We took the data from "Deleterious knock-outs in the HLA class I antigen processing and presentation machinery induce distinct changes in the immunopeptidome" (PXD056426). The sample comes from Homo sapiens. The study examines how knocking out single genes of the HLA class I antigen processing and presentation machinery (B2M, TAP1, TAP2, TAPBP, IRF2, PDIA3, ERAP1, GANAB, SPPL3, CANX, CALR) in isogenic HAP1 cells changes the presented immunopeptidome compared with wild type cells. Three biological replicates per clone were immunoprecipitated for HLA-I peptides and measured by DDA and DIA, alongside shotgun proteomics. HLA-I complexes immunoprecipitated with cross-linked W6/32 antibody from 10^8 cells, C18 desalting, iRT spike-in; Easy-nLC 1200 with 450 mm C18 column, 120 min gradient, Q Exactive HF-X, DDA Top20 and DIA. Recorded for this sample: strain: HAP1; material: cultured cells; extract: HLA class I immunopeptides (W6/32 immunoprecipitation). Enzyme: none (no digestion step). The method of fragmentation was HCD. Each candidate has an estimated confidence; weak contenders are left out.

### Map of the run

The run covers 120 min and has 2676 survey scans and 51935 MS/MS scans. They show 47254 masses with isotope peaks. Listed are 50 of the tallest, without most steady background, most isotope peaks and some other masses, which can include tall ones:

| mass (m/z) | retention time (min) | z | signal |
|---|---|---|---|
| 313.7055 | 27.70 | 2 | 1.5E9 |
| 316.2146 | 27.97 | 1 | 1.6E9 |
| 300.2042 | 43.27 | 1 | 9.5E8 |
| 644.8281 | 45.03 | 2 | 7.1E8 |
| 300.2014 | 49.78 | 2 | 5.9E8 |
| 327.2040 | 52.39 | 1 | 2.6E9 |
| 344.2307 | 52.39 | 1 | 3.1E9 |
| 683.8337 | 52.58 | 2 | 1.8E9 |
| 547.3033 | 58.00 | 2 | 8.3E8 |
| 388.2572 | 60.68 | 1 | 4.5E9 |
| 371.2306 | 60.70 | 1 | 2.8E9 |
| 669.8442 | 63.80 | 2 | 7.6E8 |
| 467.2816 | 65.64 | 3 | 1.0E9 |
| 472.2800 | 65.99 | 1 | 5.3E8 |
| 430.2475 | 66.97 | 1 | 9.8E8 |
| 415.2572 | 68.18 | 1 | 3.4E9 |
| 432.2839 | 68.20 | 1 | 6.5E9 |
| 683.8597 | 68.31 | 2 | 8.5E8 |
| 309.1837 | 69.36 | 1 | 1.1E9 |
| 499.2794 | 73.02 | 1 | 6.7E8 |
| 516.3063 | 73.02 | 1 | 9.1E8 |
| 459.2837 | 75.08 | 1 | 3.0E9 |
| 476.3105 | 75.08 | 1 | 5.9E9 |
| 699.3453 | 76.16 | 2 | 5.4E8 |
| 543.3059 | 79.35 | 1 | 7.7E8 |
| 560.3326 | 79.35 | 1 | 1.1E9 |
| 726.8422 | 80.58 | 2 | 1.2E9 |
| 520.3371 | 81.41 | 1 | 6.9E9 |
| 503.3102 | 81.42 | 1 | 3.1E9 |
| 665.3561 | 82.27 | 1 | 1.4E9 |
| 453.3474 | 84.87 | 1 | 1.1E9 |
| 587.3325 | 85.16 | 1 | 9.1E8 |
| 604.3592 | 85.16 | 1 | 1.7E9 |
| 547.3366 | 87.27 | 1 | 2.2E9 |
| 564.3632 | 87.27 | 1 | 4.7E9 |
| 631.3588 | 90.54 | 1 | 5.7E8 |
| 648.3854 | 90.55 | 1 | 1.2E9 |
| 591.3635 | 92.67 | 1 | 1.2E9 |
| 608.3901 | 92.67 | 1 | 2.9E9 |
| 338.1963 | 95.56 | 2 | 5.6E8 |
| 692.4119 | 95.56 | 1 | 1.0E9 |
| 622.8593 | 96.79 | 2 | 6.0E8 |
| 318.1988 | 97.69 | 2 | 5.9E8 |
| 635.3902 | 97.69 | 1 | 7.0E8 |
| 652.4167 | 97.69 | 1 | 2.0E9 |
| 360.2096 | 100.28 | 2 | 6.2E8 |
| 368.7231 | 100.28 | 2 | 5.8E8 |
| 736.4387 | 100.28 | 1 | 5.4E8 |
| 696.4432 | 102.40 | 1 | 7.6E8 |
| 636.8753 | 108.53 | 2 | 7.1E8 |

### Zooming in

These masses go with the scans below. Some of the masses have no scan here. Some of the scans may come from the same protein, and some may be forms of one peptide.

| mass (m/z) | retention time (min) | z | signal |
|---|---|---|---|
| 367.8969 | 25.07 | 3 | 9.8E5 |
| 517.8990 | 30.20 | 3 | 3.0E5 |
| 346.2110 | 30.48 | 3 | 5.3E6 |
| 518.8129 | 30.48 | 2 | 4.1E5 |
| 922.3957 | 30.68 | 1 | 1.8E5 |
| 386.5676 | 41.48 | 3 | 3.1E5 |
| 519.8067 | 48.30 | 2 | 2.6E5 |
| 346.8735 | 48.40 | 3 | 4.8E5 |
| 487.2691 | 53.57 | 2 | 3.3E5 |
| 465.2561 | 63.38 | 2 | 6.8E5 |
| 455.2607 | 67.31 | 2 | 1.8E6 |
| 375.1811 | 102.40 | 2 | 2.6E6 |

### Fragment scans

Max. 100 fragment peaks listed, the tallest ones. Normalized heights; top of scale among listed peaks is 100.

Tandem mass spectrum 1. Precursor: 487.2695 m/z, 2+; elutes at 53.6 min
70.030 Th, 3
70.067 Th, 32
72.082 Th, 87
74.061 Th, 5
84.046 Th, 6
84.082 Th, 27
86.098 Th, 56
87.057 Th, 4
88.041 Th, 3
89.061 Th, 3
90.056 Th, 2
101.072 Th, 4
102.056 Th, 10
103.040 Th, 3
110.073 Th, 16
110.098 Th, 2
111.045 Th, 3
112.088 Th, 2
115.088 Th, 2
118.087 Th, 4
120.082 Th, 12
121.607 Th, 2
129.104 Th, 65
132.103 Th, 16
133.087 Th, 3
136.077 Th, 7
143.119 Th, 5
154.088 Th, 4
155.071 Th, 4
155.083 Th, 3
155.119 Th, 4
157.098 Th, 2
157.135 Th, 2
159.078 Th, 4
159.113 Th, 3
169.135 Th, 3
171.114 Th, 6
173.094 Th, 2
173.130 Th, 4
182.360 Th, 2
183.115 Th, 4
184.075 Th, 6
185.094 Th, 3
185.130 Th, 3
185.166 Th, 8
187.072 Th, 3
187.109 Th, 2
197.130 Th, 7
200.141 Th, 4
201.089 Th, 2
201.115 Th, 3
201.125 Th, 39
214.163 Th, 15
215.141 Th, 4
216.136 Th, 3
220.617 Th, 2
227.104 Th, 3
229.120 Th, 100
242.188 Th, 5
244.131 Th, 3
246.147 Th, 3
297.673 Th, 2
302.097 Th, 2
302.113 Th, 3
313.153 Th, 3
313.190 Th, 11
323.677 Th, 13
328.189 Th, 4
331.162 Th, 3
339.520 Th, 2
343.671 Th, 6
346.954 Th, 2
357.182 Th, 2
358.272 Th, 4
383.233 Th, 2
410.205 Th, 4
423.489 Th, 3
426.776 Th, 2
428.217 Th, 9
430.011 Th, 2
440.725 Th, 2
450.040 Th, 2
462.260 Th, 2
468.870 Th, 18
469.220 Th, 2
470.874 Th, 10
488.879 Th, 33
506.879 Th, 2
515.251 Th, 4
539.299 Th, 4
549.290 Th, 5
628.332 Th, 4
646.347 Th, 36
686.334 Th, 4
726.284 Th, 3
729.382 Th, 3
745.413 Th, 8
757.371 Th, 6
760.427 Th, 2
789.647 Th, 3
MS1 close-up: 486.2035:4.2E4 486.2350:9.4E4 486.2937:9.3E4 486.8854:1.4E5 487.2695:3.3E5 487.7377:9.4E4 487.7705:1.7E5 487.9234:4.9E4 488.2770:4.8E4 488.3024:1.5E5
Assignment: VEVPSKDSL
Estimated confidence: 0.99
Source protein: Eukaryotic translation initiation factor 5B (EIF5B, O60841)
Ion assignments:
132.103: y1
462.260: y4
549.290: y5
646.347: y6
323.677: y6^2+
745.413: y7
229.120: b2
328.189: b3
628.332: y6-H2O
201.125: a2
157.098: internal PS-CO
169.135: internal VP-CO
185.094: internal PS
197.130: internal VP
216.136: internal SK
244.131: internal KD
313.153: internal SKD-H2O
313.190: internal PSK
331.162: internal SKD
428.217: internal PSKD
515.251: internal PSKDS
70.067: P immonium
72.082: V immonium
84.046: E-H2O immonium
84.082: K-NH3 immonium
86.098: L/I immonium
88.041: D immonium
102.056: E immonium

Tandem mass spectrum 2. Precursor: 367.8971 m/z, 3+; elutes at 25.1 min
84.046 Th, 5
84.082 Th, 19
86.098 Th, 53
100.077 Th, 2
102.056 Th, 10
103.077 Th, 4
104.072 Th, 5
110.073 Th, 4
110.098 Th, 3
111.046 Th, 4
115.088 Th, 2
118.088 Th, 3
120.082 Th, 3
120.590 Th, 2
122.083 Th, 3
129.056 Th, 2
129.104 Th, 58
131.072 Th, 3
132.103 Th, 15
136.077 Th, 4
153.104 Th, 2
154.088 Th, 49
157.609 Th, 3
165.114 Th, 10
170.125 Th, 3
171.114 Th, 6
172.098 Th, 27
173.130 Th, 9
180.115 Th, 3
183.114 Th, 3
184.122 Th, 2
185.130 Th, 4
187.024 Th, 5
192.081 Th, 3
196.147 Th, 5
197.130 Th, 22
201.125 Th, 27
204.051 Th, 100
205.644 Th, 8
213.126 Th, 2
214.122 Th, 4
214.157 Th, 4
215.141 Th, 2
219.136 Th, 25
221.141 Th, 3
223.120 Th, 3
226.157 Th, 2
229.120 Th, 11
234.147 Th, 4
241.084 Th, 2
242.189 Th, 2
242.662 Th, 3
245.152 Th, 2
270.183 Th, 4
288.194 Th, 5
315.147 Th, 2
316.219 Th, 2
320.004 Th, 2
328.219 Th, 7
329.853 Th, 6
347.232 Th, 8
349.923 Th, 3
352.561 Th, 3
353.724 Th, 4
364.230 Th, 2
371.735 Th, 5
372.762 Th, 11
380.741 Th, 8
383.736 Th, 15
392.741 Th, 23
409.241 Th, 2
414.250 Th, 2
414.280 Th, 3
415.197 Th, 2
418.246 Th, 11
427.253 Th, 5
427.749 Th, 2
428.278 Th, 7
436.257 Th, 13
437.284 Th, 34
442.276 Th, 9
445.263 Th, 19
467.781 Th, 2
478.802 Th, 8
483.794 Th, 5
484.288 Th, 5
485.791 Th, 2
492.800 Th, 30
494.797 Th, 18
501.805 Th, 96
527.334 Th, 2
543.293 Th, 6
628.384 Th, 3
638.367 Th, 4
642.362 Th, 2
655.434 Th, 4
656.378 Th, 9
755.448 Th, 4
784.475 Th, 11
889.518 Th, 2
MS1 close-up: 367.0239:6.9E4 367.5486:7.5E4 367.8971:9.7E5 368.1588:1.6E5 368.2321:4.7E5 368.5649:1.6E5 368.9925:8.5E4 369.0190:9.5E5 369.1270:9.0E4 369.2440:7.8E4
Assignment: VEERKIKSL
Estimated confidence: 0.99
Source protein: SWI/SNF complex subunit SMARCC1 (SMARCC1, Q92922) (or a close relative)
Ion assignments:
132.103: y1
219.136: y2
347.232: y3
372.762: y6^2+
437.284: y7^2+
501.805: y8^2+
229.120: b2
642.362: b5
755.448: b6
442.276: b7^2+
485.791: b8^2+
165.114: y3-H2O^2+
428.278: y7-H2O^2+
492.800: y8-H2O^2+
201.125: a2
414.250: internal ERK
415.197: internal EER
527.334: internal ERKI
543.293: internal EERK
84.046: E-H2O immonium
84.082: K-NH3 immonium
86.098: L/I immonium
102.056: E immonium

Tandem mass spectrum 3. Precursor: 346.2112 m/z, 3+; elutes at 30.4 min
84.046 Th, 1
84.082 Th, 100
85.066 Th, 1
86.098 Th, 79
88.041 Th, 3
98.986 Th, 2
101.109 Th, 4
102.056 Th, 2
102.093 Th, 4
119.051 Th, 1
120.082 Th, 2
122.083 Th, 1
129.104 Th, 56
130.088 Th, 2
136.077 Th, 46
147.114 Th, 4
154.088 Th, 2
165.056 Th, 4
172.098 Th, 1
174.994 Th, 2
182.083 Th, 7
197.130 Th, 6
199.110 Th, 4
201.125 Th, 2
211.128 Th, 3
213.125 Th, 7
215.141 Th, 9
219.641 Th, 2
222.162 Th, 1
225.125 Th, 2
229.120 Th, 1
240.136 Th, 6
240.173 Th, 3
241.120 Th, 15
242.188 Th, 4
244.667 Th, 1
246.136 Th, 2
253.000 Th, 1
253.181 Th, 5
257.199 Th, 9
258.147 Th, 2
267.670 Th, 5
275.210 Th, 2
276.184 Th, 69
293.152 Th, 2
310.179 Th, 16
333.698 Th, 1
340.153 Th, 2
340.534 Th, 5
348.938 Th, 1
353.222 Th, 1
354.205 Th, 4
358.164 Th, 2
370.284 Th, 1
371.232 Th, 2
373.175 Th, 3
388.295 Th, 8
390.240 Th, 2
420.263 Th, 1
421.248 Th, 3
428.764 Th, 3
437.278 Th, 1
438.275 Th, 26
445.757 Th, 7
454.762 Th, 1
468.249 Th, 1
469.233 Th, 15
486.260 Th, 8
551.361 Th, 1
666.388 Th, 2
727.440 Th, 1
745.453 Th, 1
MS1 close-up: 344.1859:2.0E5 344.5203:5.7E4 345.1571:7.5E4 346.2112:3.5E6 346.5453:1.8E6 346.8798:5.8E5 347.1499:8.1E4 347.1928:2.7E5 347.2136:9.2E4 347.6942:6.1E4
Assignment: KEIDIKKY
Estimated confidence: 0.99
Source protein: T-complex protein 1 subunit gamma (CCT3, P49368)
Ion assignments:
182.083: y1
310.179: y2
438.275: y3
219.641: y3^2+
551.361: y4
276.184: y4^2+
666.388: y5
333.698: y5^2+
390.240: y6^2+
454.762: y7^2+
258.147: b2
371.232: b3
486.260: b4
727.440: b6
293.152: y2-NH3
420.263: y3-H2O
421.248: y3-NH3
211.128: y3-NH3^2+
267.670: y4-NH3^2+
445.757: y7-H2O^2+
240.136: b2-H2O
241.120: b2-NH3
353.222: b3-H2O
354.205: b3-NH3
468.249: b4-H2O
469.233: b4-NH3
101.109: a1
340.534: precursor-NH3^3+
201.125: internal ID-CO
229.120: internal ID
242.188: internal IK
257.199: internal KK
340.153: internal EID-H2O
358.164: internal EID
370.284: internal IKK
84.046: E-H2O immonium
84.082: K-NH3 immonium
86.098: L/I immonium
88.041: D immonium
102.056: E immonium
136.077: Y immonium

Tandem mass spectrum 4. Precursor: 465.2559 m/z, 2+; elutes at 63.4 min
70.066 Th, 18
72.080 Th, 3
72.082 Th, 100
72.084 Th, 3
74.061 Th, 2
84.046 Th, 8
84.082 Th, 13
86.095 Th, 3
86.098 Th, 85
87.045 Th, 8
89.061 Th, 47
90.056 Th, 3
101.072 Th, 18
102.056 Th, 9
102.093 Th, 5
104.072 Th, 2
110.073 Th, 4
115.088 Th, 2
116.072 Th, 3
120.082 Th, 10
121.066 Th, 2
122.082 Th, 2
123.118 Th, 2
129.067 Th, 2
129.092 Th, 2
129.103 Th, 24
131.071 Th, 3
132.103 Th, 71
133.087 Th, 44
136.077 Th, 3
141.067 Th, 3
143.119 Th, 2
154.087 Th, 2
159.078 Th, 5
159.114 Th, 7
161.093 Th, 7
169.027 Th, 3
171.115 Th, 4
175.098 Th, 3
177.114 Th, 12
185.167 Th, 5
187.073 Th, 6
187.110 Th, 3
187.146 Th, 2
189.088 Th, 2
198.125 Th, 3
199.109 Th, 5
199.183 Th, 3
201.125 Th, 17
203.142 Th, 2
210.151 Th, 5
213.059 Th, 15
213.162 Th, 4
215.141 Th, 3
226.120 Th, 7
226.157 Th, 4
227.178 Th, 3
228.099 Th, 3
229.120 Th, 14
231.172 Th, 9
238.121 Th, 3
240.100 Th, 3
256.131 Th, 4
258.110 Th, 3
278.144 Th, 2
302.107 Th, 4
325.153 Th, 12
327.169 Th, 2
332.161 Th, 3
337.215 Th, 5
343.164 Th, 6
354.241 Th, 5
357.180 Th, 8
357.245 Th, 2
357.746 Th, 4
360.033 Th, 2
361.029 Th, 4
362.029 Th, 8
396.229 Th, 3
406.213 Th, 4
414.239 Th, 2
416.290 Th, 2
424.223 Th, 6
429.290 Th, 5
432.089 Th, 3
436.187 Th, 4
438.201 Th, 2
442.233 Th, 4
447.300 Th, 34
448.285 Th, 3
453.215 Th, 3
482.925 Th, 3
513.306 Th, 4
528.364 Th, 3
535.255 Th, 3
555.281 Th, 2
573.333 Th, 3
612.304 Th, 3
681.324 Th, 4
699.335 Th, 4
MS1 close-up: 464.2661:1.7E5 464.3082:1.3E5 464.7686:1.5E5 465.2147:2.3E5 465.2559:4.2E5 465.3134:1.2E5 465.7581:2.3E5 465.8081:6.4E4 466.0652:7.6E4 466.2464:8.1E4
Assignment: VEQPTGSVL
Estimated confidence: 0.99
Source protein: RAF proto-oncogene serine/threonine-protein kinase (RAF1, P04049)
Ion assignments:
132.103: y1
231.172: y2
573.333: y6
229.120: b2
357.180: b3
555.281: b5
612.304: b6
699.335: b7
213.162: y2-H2O
681.324: b7-H2O
201.125: a2
238.121: internal PTG-H2O
256.131: internal PTG
327.169: internal QPT
343.164: internal PTGS
442.233: internal PTGSV
70.066: P immonium
72.080: V immonium
74.061: T immonium
84.046: E-H2O immonium
86.098: L/I immonium
101.072: Q immonium
102.056: E immonium

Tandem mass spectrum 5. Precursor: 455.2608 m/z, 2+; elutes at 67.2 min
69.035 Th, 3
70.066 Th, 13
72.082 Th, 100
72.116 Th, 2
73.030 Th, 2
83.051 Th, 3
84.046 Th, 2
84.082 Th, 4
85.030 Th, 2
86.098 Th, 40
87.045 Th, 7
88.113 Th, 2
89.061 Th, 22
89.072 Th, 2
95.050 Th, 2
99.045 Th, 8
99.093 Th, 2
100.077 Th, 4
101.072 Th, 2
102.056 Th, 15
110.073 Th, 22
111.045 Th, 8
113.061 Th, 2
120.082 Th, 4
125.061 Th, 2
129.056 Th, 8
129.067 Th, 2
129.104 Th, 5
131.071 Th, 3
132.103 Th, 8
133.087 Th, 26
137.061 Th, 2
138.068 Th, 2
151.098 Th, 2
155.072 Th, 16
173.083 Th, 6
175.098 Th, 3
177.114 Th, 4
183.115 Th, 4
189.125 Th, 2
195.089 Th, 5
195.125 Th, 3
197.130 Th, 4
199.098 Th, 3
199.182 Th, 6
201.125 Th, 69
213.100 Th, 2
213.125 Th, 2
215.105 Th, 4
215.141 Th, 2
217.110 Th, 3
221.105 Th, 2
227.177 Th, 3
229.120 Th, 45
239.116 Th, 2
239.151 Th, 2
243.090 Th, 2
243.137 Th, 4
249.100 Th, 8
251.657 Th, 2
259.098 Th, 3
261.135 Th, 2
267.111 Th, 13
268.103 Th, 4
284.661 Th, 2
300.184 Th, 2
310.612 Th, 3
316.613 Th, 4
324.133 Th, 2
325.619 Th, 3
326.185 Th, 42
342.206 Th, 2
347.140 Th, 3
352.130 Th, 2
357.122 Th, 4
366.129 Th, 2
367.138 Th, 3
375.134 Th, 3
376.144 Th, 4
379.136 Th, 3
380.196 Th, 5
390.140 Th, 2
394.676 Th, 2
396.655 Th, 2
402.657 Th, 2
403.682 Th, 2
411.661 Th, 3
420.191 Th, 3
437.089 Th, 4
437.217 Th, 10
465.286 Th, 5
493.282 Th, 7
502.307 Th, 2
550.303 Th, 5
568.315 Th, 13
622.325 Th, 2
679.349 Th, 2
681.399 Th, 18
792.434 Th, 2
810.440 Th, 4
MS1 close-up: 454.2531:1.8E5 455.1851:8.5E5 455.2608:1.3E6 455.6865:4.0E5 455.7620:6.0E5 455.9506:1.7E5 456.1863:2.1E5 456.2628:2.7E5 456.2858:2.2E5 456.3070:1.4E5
Assignment: VEIIEHGL
Estimated confidence: 0.99
Source protein: Splicing factor 3B subunit 1 (SF3B1, O75533)
Ion assignments:
132.103: y1
189.125: y2
326.185: y3
568.315: y5
284.661: y5^2+
681.399: y6
810.440: y7
229.120: b2
342.206: b3
437.217: y4-H2O
550.303: y5-H2O
792.434: y7-H2O
201.125: a2
195.089: internal HG
199.182: internal II-CO
215.141: internal EI-CO
227.177: internal II
239.116: internal EH-CO
243.137: internal EI
249.100: internal EH-H2O
267.111: internal EH
324.133: internal EHG
380.196: internal IEH
493.282: internal IIEH
72.082: V immonium
84.046: E-H2O immonium
86.098: L/I immonium
102.056: E immonium
110.073: H immonium

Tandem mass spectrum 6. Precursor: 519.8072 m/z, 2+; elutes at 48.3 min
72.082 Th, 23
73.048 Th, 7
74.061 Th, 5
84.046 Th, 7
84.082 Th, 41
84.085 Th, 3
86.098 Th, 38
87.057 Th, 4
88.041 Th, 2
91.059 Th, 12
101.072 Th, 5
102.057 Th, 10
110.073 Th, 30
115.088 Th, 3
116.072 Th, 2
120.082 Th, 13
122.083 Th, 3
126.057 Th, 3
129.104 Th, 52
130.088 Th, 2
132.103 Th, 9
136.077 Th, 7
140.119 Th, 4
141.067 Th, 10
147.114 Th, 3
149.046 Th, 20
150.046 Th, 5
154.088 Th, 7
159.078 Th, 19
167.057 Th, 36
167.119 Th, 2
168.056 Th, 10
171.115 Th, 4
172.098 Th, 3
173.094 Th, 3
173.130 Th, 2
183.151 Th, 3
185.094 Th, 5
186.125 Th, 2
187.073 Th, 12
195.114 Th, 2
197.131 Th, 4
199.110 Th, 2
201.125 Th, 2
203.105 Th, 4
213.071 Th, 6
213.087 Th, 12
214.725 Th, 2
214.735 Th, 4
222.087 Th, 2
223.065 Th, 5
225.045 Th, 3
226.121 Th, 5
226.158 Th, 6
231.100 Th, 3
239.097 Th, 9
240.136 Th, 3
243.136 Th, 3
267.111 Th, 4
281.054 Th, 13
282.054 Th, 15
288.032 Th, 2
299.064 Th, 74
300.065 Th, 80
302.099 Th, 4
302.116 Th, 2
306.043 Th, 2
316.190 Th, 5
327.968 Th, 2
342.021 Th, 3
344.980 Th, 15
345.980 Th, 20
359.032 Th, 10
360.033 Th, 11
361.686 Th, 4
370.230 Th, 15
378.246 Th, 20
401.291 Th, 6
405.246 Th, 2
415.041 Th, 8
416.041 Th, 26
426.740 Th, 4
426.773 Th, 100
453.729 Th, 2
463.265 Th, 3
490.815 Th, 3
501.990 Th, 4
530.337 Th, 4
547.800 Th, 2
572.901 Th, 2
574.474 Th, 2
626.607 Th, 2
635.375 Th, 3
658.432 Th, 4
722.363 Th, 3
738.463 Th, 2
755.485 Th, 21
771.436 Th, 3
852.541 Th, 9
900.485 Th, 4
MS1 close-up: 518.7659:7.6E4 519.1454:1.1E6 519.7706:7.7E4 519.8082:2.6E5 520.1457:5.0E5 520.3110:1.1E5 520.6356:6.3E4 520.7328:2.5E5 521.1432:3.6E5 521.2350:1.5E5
Assignment: GEPPKEIRL
Estimated confidence: 0.99
Source protein: Ribonucleoprotein PTB-binding 2 (RAVER2, Q9HCJ3)
Ion assignments:
132.103: y1
401.291: y3
530.337: y4
658.432: y5
755.485: y6
378.246: y6^2+
852.541: y7
426.773: y7^2+
187.073: b2
738.463: y6-NH3
159.078: a2
84.046: E-H2O immonium
84.082: K-NH3 immonium
86.098: L/I immonium
102.057: E immonium

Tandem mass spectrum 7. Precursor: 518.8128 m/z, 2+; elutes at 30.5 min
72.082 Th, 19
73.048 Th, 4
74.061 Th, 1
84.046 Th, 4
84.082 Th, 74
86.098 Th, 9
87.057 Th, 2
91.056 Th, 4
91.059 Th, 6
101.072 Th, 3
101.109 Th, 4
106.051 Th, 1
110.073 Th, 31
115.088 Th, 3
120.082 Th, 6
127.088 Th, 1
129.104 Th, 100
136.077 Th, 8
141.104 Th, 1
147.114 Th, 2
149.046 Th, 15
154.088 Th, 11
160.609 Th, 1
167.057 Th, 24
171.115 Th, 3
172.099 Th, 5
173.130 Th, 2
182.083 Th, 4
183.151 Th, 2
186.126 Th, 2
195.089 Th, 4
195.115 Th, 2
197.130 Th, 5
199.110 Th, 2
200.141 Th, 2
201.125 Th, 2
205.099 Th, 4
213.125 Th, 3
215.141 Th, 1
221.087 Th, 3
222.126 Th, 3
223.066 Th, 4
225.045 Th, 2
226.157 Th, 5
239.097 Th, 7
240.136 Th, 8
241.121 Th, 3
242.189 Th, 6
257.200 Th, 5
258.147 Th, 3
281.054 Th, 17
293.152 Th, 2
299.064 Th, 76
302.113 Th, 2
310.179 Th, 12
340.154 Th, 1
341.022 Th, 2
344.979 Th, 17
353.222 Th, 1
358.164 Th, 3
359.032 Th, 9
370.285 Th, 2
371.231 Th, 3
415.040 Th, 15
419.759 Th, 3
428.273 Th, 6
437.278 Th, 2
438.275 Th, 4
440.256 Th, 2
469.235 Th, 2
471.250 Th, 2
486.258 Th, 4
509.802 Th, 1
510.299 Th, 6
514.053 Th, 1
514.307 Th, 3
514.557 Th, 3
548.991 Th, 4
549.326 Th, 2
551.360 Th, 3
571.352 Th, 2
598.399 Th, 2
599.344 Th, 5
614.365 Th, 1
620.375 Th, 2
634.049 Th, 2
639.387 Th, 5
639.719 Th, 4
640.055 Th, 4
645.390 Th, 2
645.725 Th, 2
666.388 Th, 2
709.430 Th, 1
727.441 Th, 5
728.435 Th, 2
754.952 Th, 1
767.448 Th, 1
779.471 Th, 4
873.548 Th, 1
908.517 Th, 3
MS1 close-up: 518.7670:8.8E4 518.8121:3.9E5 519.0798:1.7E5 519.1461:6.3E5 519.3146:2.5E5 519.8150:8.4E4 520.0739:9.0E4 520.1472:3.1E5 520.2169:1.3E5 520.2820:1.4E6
The same neutral mass as scan 3, at another charge and at about the same time. Recurring here: scan 3's b3, b4, b6, y1, y2, y3, y4 and y5.
Assignment: KEIDIKKY
Estimated confidence: 0.99
Source protein: T-complex protein 1 subunit gamma (CCT3, P49368)
Ion assignments:
182.083: y1
310.179: y2
438.275: y3
551.360: y4
666.388: y5
779.471: y6
908.517: y7
258.147: b2
371.231: b3
486.258: b4
599.344: b5
727.441: b6
428.273: b7^2+
293.152: y2-NH3
240.136: b2-H2O
241.121: b2-NH3
353.222: b3-H2O
469.235: b4-NH3
709.430: b6-H2O
419.759: b7-NH3^2+
101.109: a1
571.352: a5
509.802: precursor-H2O^2+
510.299: precursor-NH3^2+
84.046: E-H2O immonium
84.082: K-NH3 immonium
86.098: L/I immonium
136.077: Y immonium
728.435: b6 13C

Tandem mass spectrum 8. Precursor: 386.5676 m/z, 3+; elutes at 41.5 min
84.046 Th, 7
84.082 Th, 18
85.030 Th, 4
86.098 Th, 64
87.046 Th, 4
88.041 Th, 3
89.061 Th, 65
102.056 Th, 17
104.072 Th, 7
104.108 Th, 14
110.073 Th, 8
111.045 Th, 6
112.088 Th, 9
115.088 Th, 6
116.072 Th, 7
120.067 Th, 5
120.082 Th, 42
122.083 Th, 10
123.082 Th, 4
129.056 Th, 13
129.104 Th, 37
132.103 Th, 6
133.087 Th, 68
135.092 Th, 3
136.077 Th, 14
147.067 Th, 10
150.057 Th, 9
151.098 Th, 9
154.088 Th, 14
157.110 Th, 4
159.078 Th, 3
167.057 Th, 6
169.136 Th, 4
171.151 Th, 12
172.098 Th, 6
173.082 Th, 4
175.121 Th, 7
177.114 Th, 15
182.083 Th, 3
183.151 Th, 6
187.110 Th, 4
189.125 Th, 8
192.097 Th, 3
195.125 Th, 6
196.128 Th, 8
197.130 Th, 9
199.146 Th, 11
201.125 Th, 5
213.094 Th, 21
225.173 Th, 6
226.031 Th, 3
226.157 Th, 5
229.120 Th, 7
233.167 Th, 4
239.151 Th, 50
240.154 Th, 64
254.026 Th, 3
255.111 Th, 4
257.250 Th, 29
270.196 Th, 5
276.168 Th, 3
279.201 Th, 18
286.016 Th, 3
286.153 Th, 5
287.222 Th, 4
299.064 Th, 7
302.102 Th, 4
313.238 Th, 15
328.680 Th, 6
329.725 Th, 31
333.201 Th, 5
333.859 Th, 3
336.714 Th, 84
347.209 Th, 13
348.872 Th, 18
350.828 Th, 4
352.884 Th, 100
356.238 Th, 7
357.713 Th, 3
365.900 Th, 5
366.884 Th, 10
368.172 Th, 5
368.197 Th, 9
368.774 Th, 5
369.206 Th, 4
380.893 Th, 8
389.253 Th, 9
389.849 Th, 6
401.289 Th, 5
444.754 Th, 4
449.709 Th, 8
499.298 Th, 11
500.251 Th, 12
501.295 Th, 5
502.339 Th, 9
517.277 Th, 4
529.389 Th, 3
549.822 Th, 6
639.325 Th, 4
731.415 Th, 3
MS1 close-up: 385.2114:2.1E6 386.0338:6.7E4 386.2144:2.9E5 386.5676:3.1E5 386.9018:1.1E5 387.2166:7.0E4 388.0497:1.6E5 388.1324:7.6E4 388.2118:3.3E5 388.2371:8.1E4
Assignment: RLDDRIIRT
Estimated confidence: 0.99
Source protein: Nuclear cap-binding protein subunit 2 (NCBP2, P52298)
Ion assignments:
120.067: y1
276.168: y2
389.253: y3
502.339: y4
329.725: y5^2+
444.754: y7^2+
501.295: y8^2+
270.196: b2
500.251: b4
328.680: b5^2+
102.056: y1-H2O
368.197: b3-NH3
639.325: b5-NH3
380.893: precursor-NH3^3+
86.098: L/I immonium
88.041: D immonium
112.088: R-NH3 immonium
369.206: b3-NH3 13C

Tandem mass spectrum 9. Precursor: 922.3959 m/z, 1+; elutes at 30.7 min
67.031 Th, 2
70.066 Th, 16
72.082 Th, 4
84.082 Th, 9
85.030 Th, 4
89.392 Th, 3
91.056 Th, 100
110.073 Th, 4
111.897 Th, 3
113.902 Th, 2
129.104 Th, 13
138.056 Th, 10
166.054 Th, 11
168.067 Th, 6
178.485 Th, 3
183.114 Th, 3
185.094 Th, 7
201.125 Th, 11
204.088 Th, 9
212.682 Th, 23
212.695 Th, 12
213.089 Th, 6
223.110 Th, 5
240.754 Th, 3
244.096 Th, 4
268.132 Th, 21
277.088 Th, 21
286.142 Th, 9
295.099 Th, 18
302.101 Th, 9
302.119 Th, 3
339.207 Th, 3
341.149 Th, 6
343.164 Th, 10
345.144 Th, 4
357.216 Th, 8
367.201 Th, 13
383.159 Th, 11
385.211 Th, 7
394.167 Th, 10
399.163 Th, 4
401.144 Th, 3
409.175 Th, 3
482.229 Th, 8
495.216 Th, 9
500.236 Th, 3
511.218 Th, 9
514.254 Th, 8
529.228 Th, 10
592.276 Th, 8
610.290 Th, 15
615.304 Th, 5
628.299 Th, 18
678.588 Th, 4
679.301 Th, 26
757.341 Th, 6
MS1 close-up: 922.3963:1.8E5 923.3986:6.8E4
Assignment: GADPSTVEM(ox)
Estimated confidence: 0.99
Source protein: FACT complex subunit SPT16 (SUPT16H, Q9Y5B9)
Ion assignments:
166.054: y1
295.099: y2
394.167: y3
495.216: y4
679.301: y6
244.096: b3
341.149: b4
529.228: b6
628.299: b7
757.341: b8
277.088: y2-H2O
615.304: y6-CH4SO
511.218: b6-H2O
610.290: b7-H2O
268.132: internal PST-H2O
286.142: internal PST
385.211: internal PSTV
514.254: internal PSTVE
70.066: P immonium
72.082: V immonium

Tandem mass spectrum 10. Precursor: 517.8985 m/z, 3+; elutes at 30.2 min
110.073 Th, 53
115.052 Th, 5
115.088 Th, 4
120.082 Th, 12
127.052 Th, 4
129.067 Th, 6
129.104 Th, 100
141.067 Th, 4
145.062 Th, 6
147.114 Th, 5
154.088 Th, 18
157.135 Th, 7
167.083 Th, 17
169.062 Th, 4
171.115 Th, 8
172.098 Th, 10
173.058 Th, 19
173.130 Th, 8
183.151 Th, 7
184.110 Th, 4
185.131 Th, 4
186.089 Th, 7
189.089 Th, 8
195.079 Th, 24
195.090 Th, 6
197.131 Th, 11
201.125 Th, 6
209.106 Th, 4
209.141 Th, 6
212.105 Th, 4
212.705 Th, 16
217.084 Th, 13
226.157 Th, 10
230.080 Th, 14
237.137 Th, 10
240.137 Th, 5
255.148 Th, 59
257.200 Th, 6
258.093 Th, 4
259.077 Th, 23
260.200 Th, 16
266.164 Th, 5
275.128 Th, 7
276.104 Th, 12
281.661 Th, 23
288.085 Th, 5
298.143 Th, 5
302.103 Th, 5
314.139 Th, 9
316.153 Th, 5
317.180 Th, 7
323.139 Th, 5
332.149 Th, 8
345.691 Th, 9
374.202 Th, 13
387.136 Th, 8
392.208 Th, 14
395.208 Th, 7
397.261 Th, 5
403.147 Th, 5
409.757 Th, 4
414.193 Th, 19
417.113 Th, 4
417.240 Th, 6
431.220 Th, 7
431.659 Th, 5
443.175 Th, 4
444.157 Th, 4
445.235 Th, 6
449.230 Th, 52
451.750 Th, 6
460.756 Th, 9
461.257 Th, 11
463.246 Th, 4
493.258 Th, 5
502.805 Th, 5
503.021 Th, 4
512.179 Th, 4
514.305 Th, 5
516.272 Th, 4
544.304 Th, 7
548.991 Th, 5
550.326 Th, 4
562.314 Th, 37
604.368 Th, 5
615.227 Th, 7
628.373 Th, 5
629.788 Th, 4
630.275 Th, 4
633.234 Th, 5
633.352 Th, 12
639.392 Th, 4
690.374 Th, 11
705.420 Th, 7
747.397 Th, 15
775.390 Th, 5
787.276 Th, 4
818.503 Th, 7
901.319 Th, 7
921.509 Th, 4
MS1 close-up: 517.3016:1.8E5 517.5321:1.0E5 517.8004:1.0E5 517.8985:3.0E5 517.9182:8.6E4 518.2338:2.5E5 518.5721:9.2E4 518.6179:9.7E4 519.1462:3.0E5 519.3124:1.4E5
Assignment: QM(ox)QGGDGDGGALGHHV
Estimated confidence: 0.99
Source protein: Septin-2 (SEPTIN2, Q15019)
Ion assignments:
255.148: y2
392.208: y3
449.230: y4
562.314: y5
281.661: y5^2+
633.352: y6
317.180: y6^2+
690.374: y7
345.691: y7^2+
747.397: y8
374.202: y8^2+
276.104: b2
633.234: b6
237.137: y2-H2O
431.220: y4-H2O
629.788: y14-H2O^2+
630.275: y14-NH3^2+
212.105: b2-CH4SO
258.093: b2-H2O
259.077: b2-NH3
387.136: b3-NH3
443.175: b4-H2O
444.157: b4-NH3
615.227: b6-H2O
787.276: b8-H2O
901.319: b10-H2O
186.089: internal GGA
230.080: internal GGD
288.085: internal DGD
332.149: internal GHH
445.235: internal LGHH
110.073: H immonium

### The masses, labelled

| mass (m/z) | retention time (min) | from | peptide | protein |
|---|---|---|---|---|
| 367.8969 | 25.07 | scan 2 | VEERKIKSL | SMARCC1 (or a close relative) |
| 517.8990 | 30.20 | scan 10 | QM(ox)QGGDGDGGALGHHV | SEPTIN2 |
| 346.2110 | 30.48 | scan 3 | KEIDIKKY | CCT3 |
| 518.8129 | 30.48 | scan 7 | KEIDIKKY | CCT3 |
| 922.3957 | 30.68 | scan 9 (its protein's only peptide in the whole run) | GADPSTVEM(ox) | SUPT16H (rests on one peptide) |
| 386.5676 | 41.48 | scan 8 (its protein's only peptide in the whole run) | RLDDRIIRT | NCBP2 (rests on one peptide) |
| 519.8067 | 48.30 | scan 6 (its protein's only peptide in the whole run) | GEPPKEIRL | RAVER2 (rests on one peptide) |
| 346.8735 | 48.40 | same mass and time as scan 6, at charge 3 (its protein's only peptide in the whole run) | GEPPKEIRL | RAVER2 (rests on one peptide) |
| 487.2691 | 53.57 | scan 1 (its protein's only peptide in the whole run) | VEVPSKDSL | EIF5B (rests on one peptide) |
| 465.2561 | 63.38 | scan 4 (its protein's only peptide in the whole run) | VEQPTGSVL | RAF1 (rests on one peptide) |
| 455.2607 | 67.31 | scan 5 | VEIIEHGL | SF3B1 |
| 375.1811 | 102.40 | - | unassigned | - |